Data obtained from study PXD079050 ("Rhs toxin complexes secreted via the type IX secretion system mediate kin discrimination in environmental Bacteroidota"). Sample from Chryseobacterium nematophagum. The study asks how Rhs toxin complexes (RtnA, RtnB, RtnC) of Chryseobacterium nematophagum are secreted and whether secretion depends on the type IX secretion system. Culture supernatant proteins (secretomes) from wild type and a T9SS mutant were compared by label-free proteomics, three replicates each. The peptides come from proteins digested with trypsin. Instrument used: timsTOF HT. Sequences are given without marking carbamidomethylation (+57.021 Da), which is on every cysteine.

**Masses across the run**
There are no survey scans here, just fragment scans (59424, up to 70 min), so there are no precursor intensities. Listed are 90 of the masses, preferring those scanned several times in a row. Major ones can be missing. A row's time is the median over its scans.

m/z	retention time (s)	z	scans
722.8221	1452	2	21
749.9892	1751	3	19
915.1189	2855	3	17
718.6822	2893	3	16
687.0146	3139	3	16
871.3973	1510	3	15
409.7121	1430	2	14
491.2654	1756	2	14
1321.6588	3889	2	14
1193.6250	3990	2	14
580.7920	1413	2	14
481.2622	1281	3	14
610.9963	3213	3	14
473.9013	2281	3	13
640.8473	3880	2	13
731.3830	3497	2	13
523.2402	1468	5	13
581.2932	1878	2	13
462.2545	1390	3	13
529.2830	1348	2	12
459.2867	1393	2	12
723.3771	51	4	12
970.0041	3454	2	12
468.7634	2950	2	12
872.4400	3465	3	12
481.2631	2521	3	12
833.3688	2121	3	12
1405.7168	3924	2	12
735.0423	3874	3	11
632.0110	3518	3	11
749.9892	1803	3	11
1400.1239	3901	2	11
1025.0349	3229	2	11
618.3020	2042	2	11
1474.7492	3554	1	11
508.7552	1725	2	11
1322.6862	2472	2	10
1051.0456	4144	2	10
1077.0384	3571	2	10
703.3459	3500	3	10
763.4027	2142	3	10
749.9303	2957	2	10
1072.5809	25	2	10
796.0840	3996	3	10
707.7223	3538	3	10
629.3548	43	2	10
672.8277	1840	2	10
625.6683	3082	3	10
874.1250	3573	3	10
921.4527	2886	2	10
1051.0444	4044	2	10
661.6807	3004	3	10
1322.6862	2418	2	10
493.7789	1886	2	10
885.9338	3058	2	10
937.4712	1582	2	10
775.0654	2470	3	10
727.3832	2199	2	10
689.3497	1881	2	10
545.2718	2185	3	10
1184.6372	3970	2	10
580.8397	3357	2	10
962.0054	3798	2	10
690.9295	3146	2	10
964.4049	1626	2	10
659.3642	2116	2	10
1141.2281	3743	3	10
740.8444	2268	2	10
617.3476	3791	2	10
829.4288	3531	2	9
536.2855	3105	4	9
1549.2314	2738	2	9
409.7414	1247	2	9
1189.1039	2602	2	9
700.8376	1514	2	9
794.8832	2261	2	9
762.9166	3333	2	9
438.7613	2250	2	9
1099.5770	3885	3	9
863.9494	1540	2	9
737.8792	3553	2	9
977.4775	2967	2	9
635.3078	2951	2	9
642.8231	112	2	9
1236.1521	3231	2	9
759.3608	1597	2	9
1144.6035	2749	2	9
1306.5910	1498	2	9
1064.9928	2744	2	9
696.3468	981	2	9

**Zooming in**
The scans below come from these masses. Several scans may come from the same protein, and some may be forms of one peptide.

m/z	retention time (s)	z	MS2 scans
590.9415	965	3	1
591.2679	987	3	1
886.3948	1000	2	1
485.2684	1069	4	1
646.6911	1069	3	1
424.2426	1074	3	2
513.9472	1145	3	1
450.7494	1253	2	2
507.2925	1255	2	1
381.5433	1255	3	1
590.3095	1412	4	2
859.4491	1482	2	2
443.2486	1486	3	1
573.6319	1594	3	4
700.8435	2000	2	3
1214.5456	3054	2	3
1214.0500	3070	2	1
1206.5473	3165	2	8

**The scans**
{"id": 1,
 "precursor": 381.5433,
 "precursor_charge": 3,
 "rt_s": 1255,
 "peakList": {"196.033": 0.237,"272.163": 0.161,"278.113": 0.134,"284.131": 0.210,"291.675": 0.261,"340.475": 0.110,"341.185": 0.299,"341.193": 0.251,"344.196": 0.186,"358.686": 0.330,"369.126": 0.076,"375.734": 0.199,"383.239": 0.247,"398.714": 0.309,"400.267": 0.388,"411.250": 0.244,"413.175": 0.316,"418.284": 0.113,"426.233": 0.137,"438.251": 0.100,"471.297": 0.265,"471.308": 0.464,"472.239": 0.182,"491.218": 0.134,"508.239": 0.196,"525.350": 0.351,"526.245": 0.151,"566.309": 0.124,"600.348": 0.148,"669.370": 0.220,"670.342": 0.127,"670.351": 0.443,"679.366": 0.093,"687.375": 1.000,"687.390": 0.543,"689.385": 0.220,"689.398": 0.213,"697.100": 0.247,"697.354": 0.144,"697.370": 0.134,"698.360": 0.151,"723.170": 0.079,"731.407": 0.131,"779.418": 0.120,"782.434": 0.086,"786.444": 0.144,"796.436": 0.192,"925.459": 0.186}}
Potential peptides:
1. ELNVSEAKPR	near certain, 99%
Source protein: RNA-binding protein (D1631_10345, A0A3M7TI25)
Peak labels:
  687.375 y6
  471.308 y4
  670.351 y6-NH3
  400.267 y3
  291.675 y5-H2O++
  383.239 y3-NH3
  669.370 y6-H2O
  344.196 y6++
  526.245 b5-NH3
  600.348 y5
  786.444 y7
  426.233 internal-EAKP

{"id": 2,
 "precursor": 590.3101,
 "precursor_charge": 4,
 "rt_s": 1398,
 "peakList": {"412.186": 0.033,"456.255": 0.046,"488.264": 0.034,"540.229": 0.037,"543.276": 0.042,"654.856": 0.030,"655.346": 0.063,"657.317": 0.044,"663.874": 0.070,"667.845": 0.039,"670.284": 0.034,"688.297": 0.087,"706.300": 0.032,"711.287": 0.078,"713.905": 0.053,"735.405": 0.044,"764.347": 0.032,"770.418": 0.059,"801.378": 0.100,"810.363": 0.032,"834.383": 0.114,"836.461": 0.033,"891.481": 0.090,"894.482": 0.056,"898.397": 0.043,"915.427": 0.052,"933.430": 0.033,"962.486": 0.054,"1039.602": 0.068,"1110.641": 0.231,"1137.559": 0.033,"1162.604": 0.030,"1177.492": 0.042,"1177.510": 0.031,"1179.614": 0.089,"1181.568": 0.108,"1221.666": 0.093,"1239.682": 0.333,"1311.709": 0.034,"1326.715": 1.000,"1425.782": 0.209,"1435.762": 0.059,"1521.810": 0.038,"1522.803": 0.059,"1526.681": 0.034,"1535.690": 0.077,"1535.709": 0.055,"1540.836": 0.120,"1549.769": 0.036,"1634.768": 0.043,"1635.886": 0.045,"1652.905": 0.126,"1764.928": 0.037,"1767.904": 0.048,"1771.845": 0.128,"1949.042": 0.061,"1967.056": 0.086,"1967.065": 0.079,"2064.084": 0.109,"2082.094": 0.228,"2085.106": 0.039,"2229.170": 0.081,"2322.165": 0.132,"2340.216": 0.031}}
Potential peptides:
1. EFN[Deamidated]GKELNVSEAKPREEKPR	very likely, 95%
Source protein: RNA-binding protein (D1631_10345, A0A3M7TI25)
Peak labels:
  1326.715 y11
  1239.682 y10
  1110.641 y9
  2082.094 y18
  1425.782 y12
  1652.905 y14
  2064.084 y18-H2O
  801.378 b7-H2O
  1221.666 y10-H2O
  891.481 y15++
  1179.614 p++
  688.297 b6-H2O
  2229.170 y19
  1967.065 y17
  1039.602 y8
  655.346 y11-NH3++
  1949.042 y17-H2O
  770.418 y13++
  1522.803 y13-NH3
  894.482 y7-NH3
  915.427 b8-H2O
  456.255 y7++
  1635.886 y14-NH3
  1521.810 y13-H2O
  1764.928 y15-NH3
  933.430 b8
  706.300 b6
  654.856 y11-H2O++

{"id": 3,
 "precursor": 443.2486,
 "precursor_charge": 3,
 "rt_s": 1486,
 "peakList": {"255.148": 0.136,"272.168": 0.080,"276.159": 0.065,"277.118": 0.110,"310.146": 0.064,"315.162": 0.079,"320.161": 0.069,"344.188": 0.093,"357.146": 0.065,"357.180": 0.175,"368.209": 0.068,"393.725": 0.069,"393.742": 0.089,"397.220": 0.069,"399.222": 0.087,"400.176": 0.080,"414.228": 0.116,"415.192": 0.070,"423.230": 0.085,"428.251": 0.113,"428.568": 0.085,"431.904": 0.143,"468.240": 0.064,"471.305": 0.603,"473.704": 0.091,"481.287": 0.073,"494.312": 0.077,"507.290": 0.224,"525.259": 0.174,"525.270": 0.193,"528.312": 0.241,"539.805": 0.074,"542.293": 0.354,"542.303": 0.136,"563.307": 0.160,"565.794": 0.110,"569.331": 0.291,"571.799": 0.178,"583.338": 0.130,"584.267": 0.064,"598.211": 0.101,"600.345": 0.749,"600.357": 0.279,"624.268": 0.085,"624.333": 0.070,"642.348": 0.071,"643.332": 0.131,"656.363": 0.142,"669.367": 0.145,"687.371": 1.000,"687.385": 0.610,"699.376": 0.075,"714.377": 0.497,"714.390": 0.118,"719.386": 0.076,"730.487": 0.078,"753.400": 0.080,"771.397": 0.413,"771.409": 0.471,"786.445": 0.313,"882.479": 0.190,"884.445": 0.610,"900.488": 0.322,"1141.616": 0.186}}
Against scan 1, the neutral mass is about 185.12 Da heavier. Shared peaks include scan 1's y4, y5, y6, y6++ and y7.
Potential peptides:
1. GKELNVSEAKPR	near certain, 99%
Source protein: RNA-binding protein (D1631_10345, A0A3M7TI25)
Peak labels:
  600.345 y5
  687.385 y6
  471.305 y4
  542.293 b5
  900.488 y8
  786.445 y7
  507.290 y9++
  525.270 b5-NH3
  882.479 y8-H2O
  563.307 y10-NH3++
  669.367 y6-H2O
  255.148 y2-NH3
  428.251 b4
  344.188 y6++
  272.168 y2
  315.162 b3
  624.333 b6-NH3
  393.725 y7++

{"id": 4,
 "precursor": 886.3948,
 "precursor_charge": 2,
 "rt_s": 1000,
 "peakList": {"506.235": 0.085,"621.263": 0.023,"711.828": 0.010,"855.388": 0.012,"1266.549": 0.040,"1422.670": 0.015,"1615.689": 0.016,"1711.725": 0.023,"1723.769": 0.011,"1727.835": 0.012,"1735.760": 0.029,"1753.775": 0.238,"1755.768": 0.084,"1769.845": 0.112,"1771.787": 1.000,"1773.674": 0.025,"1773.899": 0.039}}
Potential peptides:
1. RSFDN[Deamidated]NRGGGSYGNNR	toss-up, 55%
2. another sequence or form	toss-up, 45%
Source protein: RNA-binding protein (D1631_10345, A0A3M7TI25), if the peptide is right
Peak labels:
  1771.787 p
  506.235 b4
  1266.549 y12
  621.263 b5
  1615.689 y15

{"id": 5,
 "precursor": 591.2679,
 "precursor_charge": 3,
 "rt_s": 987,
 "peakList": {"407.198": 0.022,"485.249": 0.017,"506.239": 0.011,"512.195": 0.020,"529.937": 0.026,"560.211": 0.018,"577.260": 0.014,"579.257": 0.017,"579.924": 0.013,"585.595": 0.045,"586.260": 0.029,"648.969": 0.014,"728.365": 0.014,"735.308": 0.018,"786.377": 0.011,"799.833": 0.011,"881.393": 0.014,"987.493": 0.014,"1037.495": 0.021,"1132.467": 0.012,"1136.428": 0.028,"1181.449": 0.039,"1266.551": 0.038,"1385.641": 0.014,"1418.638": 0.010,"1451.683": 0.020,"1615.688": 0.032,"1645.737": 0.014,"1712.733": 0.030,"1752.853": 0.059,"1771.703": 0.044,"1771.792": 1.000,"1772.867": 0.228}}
Potential peptides:
1. RSFDNN[Deamidated]RGGGSYGNNR	toss-up, 55%
2. RSFDN[Deamidated]NRGGGSYGNNR	long shot, 20%
3. another sequence or form	long shot, 25%
Source protein: RNA-binding protein (D1631_10345, A0A3M7TI25), if the peptide is right
Peak labels for the first candidate:
  1771.792 p
  585.595 p-NH3+++
  1266.551 y12
  1615.688 y15
  1037.495 y10
  735.308 b6
  881.393 y9
  1132.467 b11-NH3
  506.239 b4
  799.833 y15-NH3++

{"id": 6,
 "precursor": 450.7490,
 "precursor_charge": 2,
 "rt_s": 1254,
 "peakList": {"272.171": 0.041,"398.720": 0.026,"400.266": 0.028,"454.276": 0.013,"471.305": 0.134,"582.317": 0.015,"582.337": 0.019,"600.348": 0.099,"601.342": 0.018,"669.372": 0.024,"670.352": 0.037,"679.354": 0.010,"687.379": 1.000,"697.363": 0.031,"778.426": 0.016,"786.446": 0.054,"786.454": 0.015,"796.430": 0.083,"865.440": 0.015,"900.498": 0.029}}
Compared with scan 1, this peptide measures about 242.12 Da lighter. Recurring here: scan 1's y3, y4, y5, y6 and y7.
Potential peptides:
1. NVSEAKPR	near certain, 99%
Source protein: RNA-binding protein (D1631_10345, A0A3M7TI25)
Peak labels:
  687.379 y6
  471.305 y4
  600.348 y5
  786.446 y7
  272.171 y2
  670.352 y6-NH3
  400.266 y3
  669.372 y6-H2O
  582.337 y5-H2O
  454.276 y4-NH3

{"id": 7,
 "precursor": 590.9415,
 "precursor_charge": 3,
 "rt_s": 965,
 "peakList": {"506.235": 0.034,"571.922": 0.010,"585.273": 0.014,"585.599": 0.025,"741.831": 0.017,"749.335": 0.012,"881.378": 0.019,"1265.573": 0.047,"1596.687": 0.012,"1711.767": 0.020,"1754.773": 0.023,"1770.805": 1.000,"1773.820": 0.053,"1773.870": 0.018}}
Potential peptides:
1. RSFDNNRGGGSYGNNR	very likely, 90%
Source protein: RNA-binding protein (D1631_10345, A0A3M7TI25)
Peak labels:
  1770.805 p
  1265.573 y12
  506.235 b4
  881.378 y9
  741.831 b14++
  749.335 y7-H2O
  1596.687 b15

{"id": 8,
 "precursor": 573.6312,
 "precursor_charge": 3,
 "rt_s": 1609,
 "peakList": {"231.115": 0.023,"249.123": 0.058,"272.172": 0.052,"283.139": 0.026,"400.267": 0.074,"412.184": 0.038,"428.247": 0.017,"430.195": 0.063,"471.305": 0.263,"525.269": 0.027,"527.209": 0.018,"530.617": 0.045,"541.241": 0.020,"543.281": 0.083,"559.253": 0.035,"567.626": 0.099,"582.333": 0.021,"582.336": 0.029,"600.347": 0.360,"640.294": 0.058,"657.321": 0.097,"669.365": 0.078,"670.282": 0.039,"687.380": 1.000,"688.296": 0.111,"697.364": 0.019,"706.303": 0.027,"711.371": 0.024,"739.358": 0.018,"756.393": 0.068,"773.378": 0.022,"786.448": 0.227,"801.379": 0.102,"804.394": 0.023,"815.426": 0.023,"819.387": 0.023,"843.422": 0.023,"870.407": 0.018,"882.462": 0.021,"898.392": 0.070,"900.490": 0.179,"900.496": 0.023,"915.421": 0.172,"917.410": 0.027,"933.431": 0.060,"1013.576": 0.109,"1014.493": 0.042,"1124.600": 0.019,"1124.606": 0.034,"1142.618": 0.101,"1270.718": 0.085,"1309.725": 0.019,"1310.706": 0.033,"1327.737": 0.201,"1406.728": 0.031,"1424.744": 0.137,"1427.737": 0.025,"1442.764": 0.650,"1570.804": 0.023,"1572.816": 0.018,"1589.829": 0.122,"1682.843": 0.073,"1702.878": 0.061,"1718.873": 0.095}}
Compared with scan 2, the neutral mass is about 639.34 Da lighter. Recurring here: scan 2's b6 and b8. Shifted by that mass: that scan's y8 to 400.267 (y3 here), y9 to 471.305 (y4 here), y10 to 600.347 (y5 here), y11 to 687.380 (y6 here), y12 to 786.448 (y7 here).
Potential peptides:
1. EFN[Deamidated]GKELNVSEAKPR	very likely, 95%
Source protein: RNA-binding protein (D1631_10345, A0A3M7TI25)
Peak labels:
  687.380 y6
  1442.764 y13
  600.347 y5
  471.305 y4
  786.448 y7
  1327.737 y12
  900.490 y8
  915.421 b8-H2O
  1424.744 y13-H2O
  1589.829 y14
  688.296 b6-H2O
  1013.576 y9
  801.379 b7-H2O
  1142.618 y10
  567.626 p-H2O+++
  1718.873 p
  1270.718 y11
  669.365 y6-H2O
  400.267 y3
  430.195 internal-N[Deamidated]GKE
  933.431 b8
  249.123 a2
  272.172 y2
  530.617 y14+++
  1014.493 b9-H2O
  559.253 b5-H2O
  1124.606 y10-H2O
  1310.706 y12-NH3
  582.336 y5-H2O
  706.303 b6
  819.387 b7
  1309.725 y12-H2O
  1572.816 y14-NH3
  428.247 internal-GKEL

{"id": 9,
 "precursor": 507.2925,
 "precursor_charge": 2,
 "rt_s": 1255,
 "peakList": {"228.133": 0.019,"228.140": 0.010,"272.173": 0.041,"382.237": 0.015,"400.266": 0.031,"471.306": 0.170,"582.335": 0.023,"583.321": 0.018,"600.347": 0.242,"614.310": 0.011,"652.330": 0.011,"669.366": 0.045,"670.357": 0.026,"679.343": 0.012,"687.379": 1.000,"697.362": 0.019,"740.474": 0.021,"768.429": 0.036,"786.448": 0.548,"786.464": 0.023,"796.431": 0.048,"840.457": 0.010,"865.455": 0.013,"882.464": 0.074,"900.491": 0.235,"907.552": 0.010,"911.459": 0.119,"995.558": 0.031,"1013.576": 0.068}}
Against scan 6, the neutral mass is about 113.09 Da heavier. The peaks in common include that scan's y2, y3, y4, y5, y6 and y7.
Potential peptides:
1. LNVSEAKPR	near certain, 99%
Source protein: RNA-binding protein (D1631_10345, A0A3M7TI25)
Peak labels:
  687.379 y6
  786.448 y7
  600.347 y5
  900.491 y8
  471.306 y4
  1013.576 p
  669.366 y6-H2O
  272.173 y2
  768.429 y7-H2O
  400.266 y3
  670.357 y6-NH3
  582.335 y5-H2O
  228.133 b2
  583.321 y5-NH3
  614.310 b6

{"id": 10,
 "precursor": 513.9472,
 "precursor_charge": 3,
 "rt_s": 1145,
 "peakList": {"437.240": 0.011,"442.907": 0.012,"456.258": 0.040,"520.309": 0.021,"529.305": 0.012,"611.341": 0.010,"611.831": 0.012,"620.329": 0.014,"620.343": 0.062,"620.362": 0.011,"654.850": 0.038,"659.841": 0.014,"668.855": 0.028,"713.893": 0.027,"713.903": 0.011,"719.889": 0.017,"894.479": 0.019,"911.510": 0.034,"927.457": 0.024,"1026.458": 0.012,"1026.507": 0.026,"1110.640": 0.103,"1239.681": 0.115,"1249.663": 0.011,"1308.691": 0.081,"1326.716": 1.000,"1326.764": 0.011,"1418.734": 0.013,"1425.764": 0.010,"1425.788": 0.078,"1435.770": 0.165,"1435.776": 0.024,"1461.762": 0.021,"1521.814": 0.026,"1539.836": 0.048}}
Against scan 6, the neutral mass is about 639.34 Da heavier. Shifted by that mass: that scan's y2 to 911.510 (y7 here), y4 to 1110.640 (y9 here), y5 to 1239.681 (y10 here), y6 to 1326.716 (y11 here), y7 to 1425.788 (y12 here).
Potential peptides:
1. NVSEAKPREEKPR	near certain, 99%
Source protein: RNA-binding protein (D1631_10345, A0A3M7TI25)
Peak labels:
  1326.716 y11
  1239.681 y10
  1110.640 y9
  1308.691 y11-H2O
  1425.788 y12
  620.343 y10++
  1539.836 p
  456.258 y7++
  654.850 y11-H2O++
  911.510 y7
  520.309 y8++
  894.479 y7-NH3
  529.305 y4
  442.907 y11+++
  611.831 y10-NH3++
  611.341 y10-H2O++

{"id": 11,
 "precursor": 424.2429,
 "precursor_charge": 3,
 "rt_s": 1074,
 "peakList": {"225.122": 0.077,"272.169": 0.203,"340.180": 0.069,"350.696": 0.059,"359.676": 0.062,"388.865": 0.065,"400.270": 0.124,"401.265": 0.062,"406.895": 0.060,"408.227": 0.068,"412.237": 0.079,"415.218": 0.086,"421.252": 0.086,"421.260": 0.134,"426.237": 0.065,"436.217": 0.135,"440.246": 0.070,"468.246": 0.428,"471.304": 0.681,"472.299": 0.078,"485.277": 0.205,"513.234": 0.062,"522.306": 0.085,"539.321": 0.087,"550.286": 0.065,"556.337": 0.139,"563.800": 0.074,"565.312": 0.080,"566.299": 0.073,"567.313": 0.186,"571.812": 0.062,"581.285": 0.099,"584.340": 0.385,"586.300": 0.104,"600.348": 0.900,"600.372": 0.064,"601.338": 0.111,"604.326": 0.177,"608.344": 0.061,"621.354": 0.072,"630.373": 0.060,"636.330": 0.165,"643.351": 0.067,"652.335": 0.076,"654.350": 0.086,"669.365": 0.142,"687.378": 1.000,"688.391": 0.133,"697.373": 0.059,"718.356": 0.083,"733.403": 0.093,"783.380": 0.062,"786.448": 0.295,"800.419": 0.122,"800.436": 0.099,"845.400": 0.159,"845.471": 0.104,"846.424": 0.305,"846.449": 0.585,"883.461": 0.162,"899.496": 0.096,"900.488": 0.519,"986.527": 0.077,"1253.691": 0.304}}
Compared with scan 3, the neutral mass is about 57.02 Da lighter. Shared peaks include that scan's y2, y4, y5, y6, y7 and y8. Shifted by that mass: that scan's b5 to 485.277 (b4 here).
Potential peptides:
1. KELNVSEAKPR	near certain, 99%
Source protein: RNA-binding protein (D1631_10345, A0A3M7TI25)
Peak labels:
  687.378 y6
  600.348 y5
  471.304 y4
  900.488 y8
  468.246 b4-NH3
  584.340 b5
  786.448 y7
  485.277 b4
  272.169 y2
  567.313 b5-NH3
  883.461 y8-NH3
  669.365 y6-H2O
  400.270 y3
  800.419 b7
  654.350 b6-NH3
  426.237 internal-EAKP
  571.812 y10++
  783.380 b7-NH3

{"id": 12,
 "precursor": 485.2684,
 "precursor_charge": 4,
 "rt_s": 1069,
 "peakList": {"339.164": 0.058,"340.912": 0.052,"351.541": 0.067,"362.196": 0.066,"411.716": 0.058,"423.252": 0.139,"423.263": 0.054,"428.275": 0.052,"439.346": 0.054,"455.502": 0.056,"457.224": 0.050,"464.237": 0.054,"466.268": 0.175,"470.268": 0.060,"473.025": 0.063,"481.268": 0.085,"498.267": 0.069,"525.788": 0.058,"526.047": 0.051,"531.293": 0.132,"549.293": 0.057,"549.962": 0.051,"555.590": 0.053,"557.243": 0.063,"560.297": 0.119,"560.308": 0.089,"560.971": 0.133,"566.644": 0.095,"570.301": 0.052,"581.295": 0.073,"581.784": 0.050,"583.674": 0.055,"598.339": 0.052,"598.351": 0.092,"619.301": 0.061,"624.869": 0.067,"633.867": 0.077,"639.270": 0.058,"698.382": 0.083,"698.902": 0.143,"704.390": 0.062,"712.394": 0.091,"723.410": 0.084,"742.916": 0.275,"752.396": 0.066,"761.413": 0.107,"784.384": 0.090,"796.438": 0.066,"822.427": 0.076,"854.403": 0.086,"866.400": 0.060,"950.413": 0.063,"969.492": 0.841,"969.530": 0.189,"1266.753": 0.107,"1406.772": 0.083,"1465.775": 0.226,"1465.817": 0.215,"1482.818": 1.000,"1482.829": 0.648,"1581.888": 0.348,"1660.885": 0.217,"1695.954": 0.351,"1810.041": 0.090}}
Relative to scan 1, the neutral mass is about 795.44 Da heavier. Shifted by that mass: that scan's y4 to 1266.753 (y10 here), y6 to 1482.818 (y12 here), y7 to 1581.888 (y13 here).
Potential peptides:
1. ELNVSEAKPREEKPRR	very likely, 90%
Source protein: RNA-binding protein (D1631_10345, A0A3M7TI25)
Peak labels:
  1482.818 y12
  1695.954 y14
  1581.888 y13
  1465.775 y12-NH3
  969.530 p++
  1266.753 y10
  598.351 y9++
  698.382 y11++
  633.867 y10++
  624.869 y10-H2O++
  796.438 y6-H2O
  339.164 b3-H2O
  525.788 y8-NH3++
  428.275 y3

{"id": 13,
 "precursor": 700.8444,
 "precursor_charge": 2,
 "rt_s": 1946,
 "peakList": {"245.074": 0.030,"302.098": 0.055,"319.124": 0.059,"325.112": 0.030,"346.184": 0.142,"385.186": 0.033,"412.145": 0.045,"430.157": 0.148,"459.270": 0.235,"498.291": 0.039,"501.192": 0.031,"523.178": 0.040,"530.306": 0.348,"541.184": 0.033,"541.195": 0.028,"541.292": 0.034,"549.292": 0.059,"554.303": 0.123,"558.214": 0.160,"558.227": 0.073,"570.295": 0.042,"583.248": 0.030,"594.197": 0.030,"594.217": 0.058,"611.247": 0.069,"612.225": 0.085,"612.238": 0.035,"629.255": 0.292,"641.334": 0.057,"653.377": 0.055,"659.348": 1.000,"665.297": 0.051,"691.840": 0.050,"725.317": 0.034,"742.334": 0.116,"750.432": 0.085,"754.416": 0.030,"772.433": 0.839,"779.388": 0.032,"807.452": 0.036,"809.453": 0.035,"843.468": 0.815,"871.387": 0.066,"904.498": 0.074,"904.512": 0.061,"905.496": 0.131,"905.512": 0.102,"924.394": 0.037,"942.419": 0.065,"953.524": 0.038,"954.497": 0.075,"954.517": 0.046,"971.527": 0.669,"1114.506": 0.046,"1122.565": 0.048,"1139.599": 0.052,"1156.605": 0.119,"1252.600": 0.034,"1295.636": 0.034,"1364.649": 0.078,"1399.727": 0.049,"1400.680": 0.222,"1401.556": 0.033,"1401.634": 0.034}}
Potential peptides:
1. DEGQQAIEALNGR	near certain, 99%
Source protein: RNA-binding protein (D1631_10345, A0A3M7TI25)
Peak labels:
  659.348 y6
  772.433 y7
  843.468 y8
  971.527 y9
  530.306 y5
  629.255 b6
  459.270 y4
  1400.680 p
  558.214 b5
  430.157 b4
  346.184 y3
  1156.605 y11
  742.334 b7
  612.225 b6-NH3
  954.497 y9-NH3
  611.247 b6-H2O
  871.387 b8
  942.419 b9
  641.334 y6-H2O
  302.098 b3
  691.840 p-H2O++
  412.145 b4-H2O
  570.295 y11-NH3++
  953.524 y9-H2O
  924.394 b9-H2O
  541.292 y10-H2O++
  725.317 b7-NH3
  385.186 internal-GQQA
  541.184 b5-NH3
  245.074 b2
  754.416 y7-H2O

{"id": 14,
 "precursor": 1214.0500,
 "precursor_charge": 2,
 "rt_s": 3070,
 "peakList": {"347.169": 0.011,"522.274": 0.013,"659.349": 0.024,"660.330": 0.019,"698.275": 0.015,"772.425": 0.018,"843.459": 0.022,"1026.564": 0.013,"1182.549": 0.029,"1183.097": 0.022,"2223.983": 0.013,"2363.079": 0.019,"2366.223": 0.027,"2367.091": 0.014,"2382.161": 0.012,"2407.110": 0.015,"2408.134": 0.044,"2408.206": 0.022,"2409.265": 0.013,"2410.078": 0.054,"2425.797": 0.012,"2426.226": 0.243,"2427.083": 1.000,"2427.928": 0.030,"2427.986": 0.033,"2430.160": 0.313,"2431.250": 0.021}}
Compared with scan 13, this peptide measures about 1026.41 Da heavier. Recurring here: that scan's y6, y7 and y8.
Potential peptides:
1. GFGFIEM[Oxidation]NDDEGQQAIEALNGR	toss-up, 60%
2. another sequence or form	toss-up, 40%
Source protein: RNA-binding protein (D1631_10345, A0A3M7TI25), if the peptide is right
Peak labels:
  2427.083 p
  659.349 y6
  843.459 y8
  772.425 y7
  522.274 b5

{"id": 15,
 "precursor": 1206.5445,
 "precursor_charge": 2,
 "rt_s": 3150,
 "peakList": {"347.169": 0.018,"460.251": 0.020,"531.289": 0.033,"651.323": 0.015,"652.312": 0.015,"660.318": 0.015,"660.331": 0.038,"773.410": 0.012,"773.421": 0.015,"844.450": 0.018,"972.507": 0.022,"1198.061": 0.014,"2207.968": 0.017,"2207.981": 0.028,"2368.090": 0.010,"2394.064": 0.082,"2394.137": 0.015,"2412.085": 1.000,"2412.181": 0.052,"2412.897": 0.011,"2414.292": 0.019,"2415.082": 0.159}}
Potential peptides:
1. GFGFIEMNDDEGQQAIEALN[Deamidated]GR	very likely, 85%
2. another sequence or form	long shot, 15%
Source protein: RNA-binding protein (D1631_10345, A0A3M7TI25)
Peak labels:
  2412.085 p
  660.331 y6
  531.289 y5
  2207.981 y20
  972.507 y9
  460.251 y4
  844.450 y8
  347.169 y3
  651.323 b6
  773.410 y7

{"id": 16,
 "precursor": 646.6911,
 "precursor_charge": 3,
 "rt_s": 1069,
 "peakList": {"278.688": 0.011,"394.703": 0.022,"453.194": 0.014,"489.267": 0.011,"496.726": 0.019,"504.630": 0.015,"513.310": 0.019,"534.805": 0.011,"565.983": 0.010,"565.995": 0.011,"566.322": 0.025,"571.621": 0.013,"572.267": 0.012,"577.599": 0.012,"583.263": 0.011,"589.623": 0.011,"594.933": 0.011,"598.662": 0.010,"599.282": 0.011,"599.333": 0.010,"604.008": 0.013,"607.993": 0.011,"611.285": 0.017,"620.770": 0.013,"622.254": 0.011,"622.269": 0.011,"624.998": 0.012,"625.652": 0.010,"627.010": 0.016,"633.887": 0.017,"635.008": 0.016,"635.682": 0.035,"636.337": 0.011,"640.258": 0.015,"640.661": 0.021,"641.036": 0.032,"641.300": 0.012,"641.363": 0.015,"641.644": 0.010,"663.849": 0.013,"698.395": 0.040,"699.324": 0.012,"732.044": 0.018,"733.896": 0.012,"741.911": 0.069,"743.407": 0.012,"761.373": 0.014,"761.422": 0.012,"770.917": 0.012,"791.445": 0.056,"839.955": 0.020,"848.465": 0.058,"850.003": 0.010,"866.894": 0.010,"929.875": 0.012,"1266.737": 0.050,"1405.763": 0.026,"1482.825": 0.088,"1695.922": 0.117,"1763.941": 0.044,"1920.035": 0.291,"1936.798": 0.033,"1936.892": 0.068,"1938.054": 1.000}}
The same neutral mass as scan 12, at another charge and at about the same time. The peaks in common include that scan's y10, y11++, y12 and y14.
Potential peptides:
1. ELNVSEAKPREEKPRR	very likely, 90%
Source protein: RNA-binding protein (D1631_10345, A0A3M7TI25)
Peak labels:
  1938.054 p
  1695.922 y14
  1482.825 y12
  741.911 y12++
  848.465 y14++
  791.445 y13++
  1266.737 y10
  1763.941 b15
  698.395 y11++
  839.955 y14-NH3++
  278.688 y4++
  565.983 y14+++

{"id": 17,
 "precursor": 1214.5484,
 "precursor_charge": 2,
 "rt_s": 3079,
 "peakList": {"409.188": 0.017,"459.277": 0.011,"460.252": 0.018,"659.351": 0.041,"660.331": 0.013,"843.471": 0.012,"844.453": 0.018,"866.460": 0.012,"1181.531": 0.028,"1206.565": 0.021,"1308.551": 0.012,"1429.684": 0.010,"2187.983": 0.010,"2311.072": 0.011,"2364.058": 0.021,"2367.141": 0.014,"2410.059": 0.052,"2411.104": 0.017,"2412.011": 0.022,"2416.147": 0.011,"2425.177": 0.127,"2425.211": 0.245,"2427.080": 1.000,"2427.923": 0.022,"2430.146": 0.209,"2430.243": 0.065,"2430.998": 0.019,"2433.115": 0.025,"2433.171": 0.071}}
Potential peptides:
1. GFGFIEM[Oxidation]NDDEGQQAIEALN[Deamidated]GR	toss-up, 40%
2. another sequence or form	toss-up, 60%
Source protein: RNA-binding protein (D1631_10345, A0A3M7TI25), if the peptide is right
Peak labels:
  460.252 y4
  844.453 y8
  409.188 b4
  660.331 y6

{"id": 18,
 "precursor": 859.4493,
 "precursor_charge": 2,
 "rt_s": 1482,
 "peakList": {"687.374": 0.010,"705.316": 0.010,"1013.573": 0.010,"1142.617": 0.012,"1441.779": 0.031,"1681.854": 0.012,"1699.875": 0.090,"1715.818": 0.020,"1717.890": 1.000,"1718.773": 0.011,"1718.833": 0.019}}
Against scan 8, the neutral mass is about 0.99 Da lighter. Recurring here: scan 8's y6, y9 and y10. Shifted by that mass: scan 8's b6 to 705.316, y13 to 1441.779.
Potential peptides:
1. EFNGKELNVSEAKPR	very likely, 90%
Source protein: RNA-binding protein (D1631_10345, A0A3M7TI25)
Peak labels:
  1717.890 p
  1441.779 y13
  1142.617 y10
  705.316 b6
  1013.573 y9
  687.374 y6

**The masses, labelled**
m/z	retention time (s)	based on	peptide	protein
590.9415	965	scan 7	RSFDNNRGGGSYGNNR	RNA-binding protein (A0A3M7TI25)
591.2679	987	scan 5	RSFDNN[Deamidated]RGGGSYGNNR (uncertain)	RNA-binding protein (A0A3M7TI25), if the peptide is right
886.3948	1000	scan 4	RSFDN[Deamidated]NRGGGSYGNNR (uncertain)	RNA-binding protein (A0A3M7TI25), if the peptide is right
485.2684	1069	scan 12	ELNVSEAKPREEKPRR	RNA-binding protein (A0A3M7TI25)
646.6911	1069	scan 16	ELNVSEAKPREEKPRR	RNA-binding protein (A0A3M7TI25)
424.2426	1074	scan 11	KELNVSEAKPR	RNA-binding protein (A0A3M7TI25)
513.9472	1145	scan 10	NVSEAKPREEKPR	RNA-binding protein (A0A3M7TI25)
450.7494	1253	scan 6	NVSEAKPR	RNA-binding protein (A0A3M7TI25)
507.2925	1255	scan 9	LNVSEAKPR	RNA-binding protein (A0A3M7TI25)
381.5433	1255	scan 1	ELNVSEAKPR	RNA-binding protein (A0A3M7TI25)
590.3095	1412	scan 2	EFN[Deamidated]GKELNVSEAKPREEKPR	RNA-binding protein (A0A3M7TI25)
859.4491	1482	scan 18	EFNGKELNVSEAKPR	RNA-binding protein (A0A3M7TI25)
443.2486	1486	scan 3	GKELNVSEAKPR	RNA-binding protein (A0A3M7TI25)
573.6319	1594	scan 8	EFN[Deamidated]GKELNVSEAKPR	RNA-binding protein (A0A3M7TI25)
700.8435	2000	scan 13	DEGQQAIEALNGR	RNA-binding protein (A0A3M7TI25)
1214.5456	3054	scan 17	GFGFIEM[Oxidation]NDDEGQQAIEALN[Deamidated]GR (only a guess)	RNA-binding protein (A0A3M7TI25), if the peptide is right
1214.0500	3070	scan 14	GFGFIEM[Oxidation]NDDEGQQAIEALNGR (uncertain)	RNA-binding protein (A0A3M7TI25), if the peptide is right
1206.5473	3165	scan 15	GFGFIEMNDDEGQQAIEALN[Deamidated]GR	RNA-binding protein (A0A3M7TI25)

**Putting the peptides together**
- Scans 1, 2, 3, 6, 7, 8, 9, 10, 11, 12, 13, 15, 16 and 18: 12 peptides of RNA-binding protein (D1631_10345, A0A3M7TI25). These scans cover residues 43-100 of its 120 residues. Scans 4, 5, 14 and 17 may belong here too.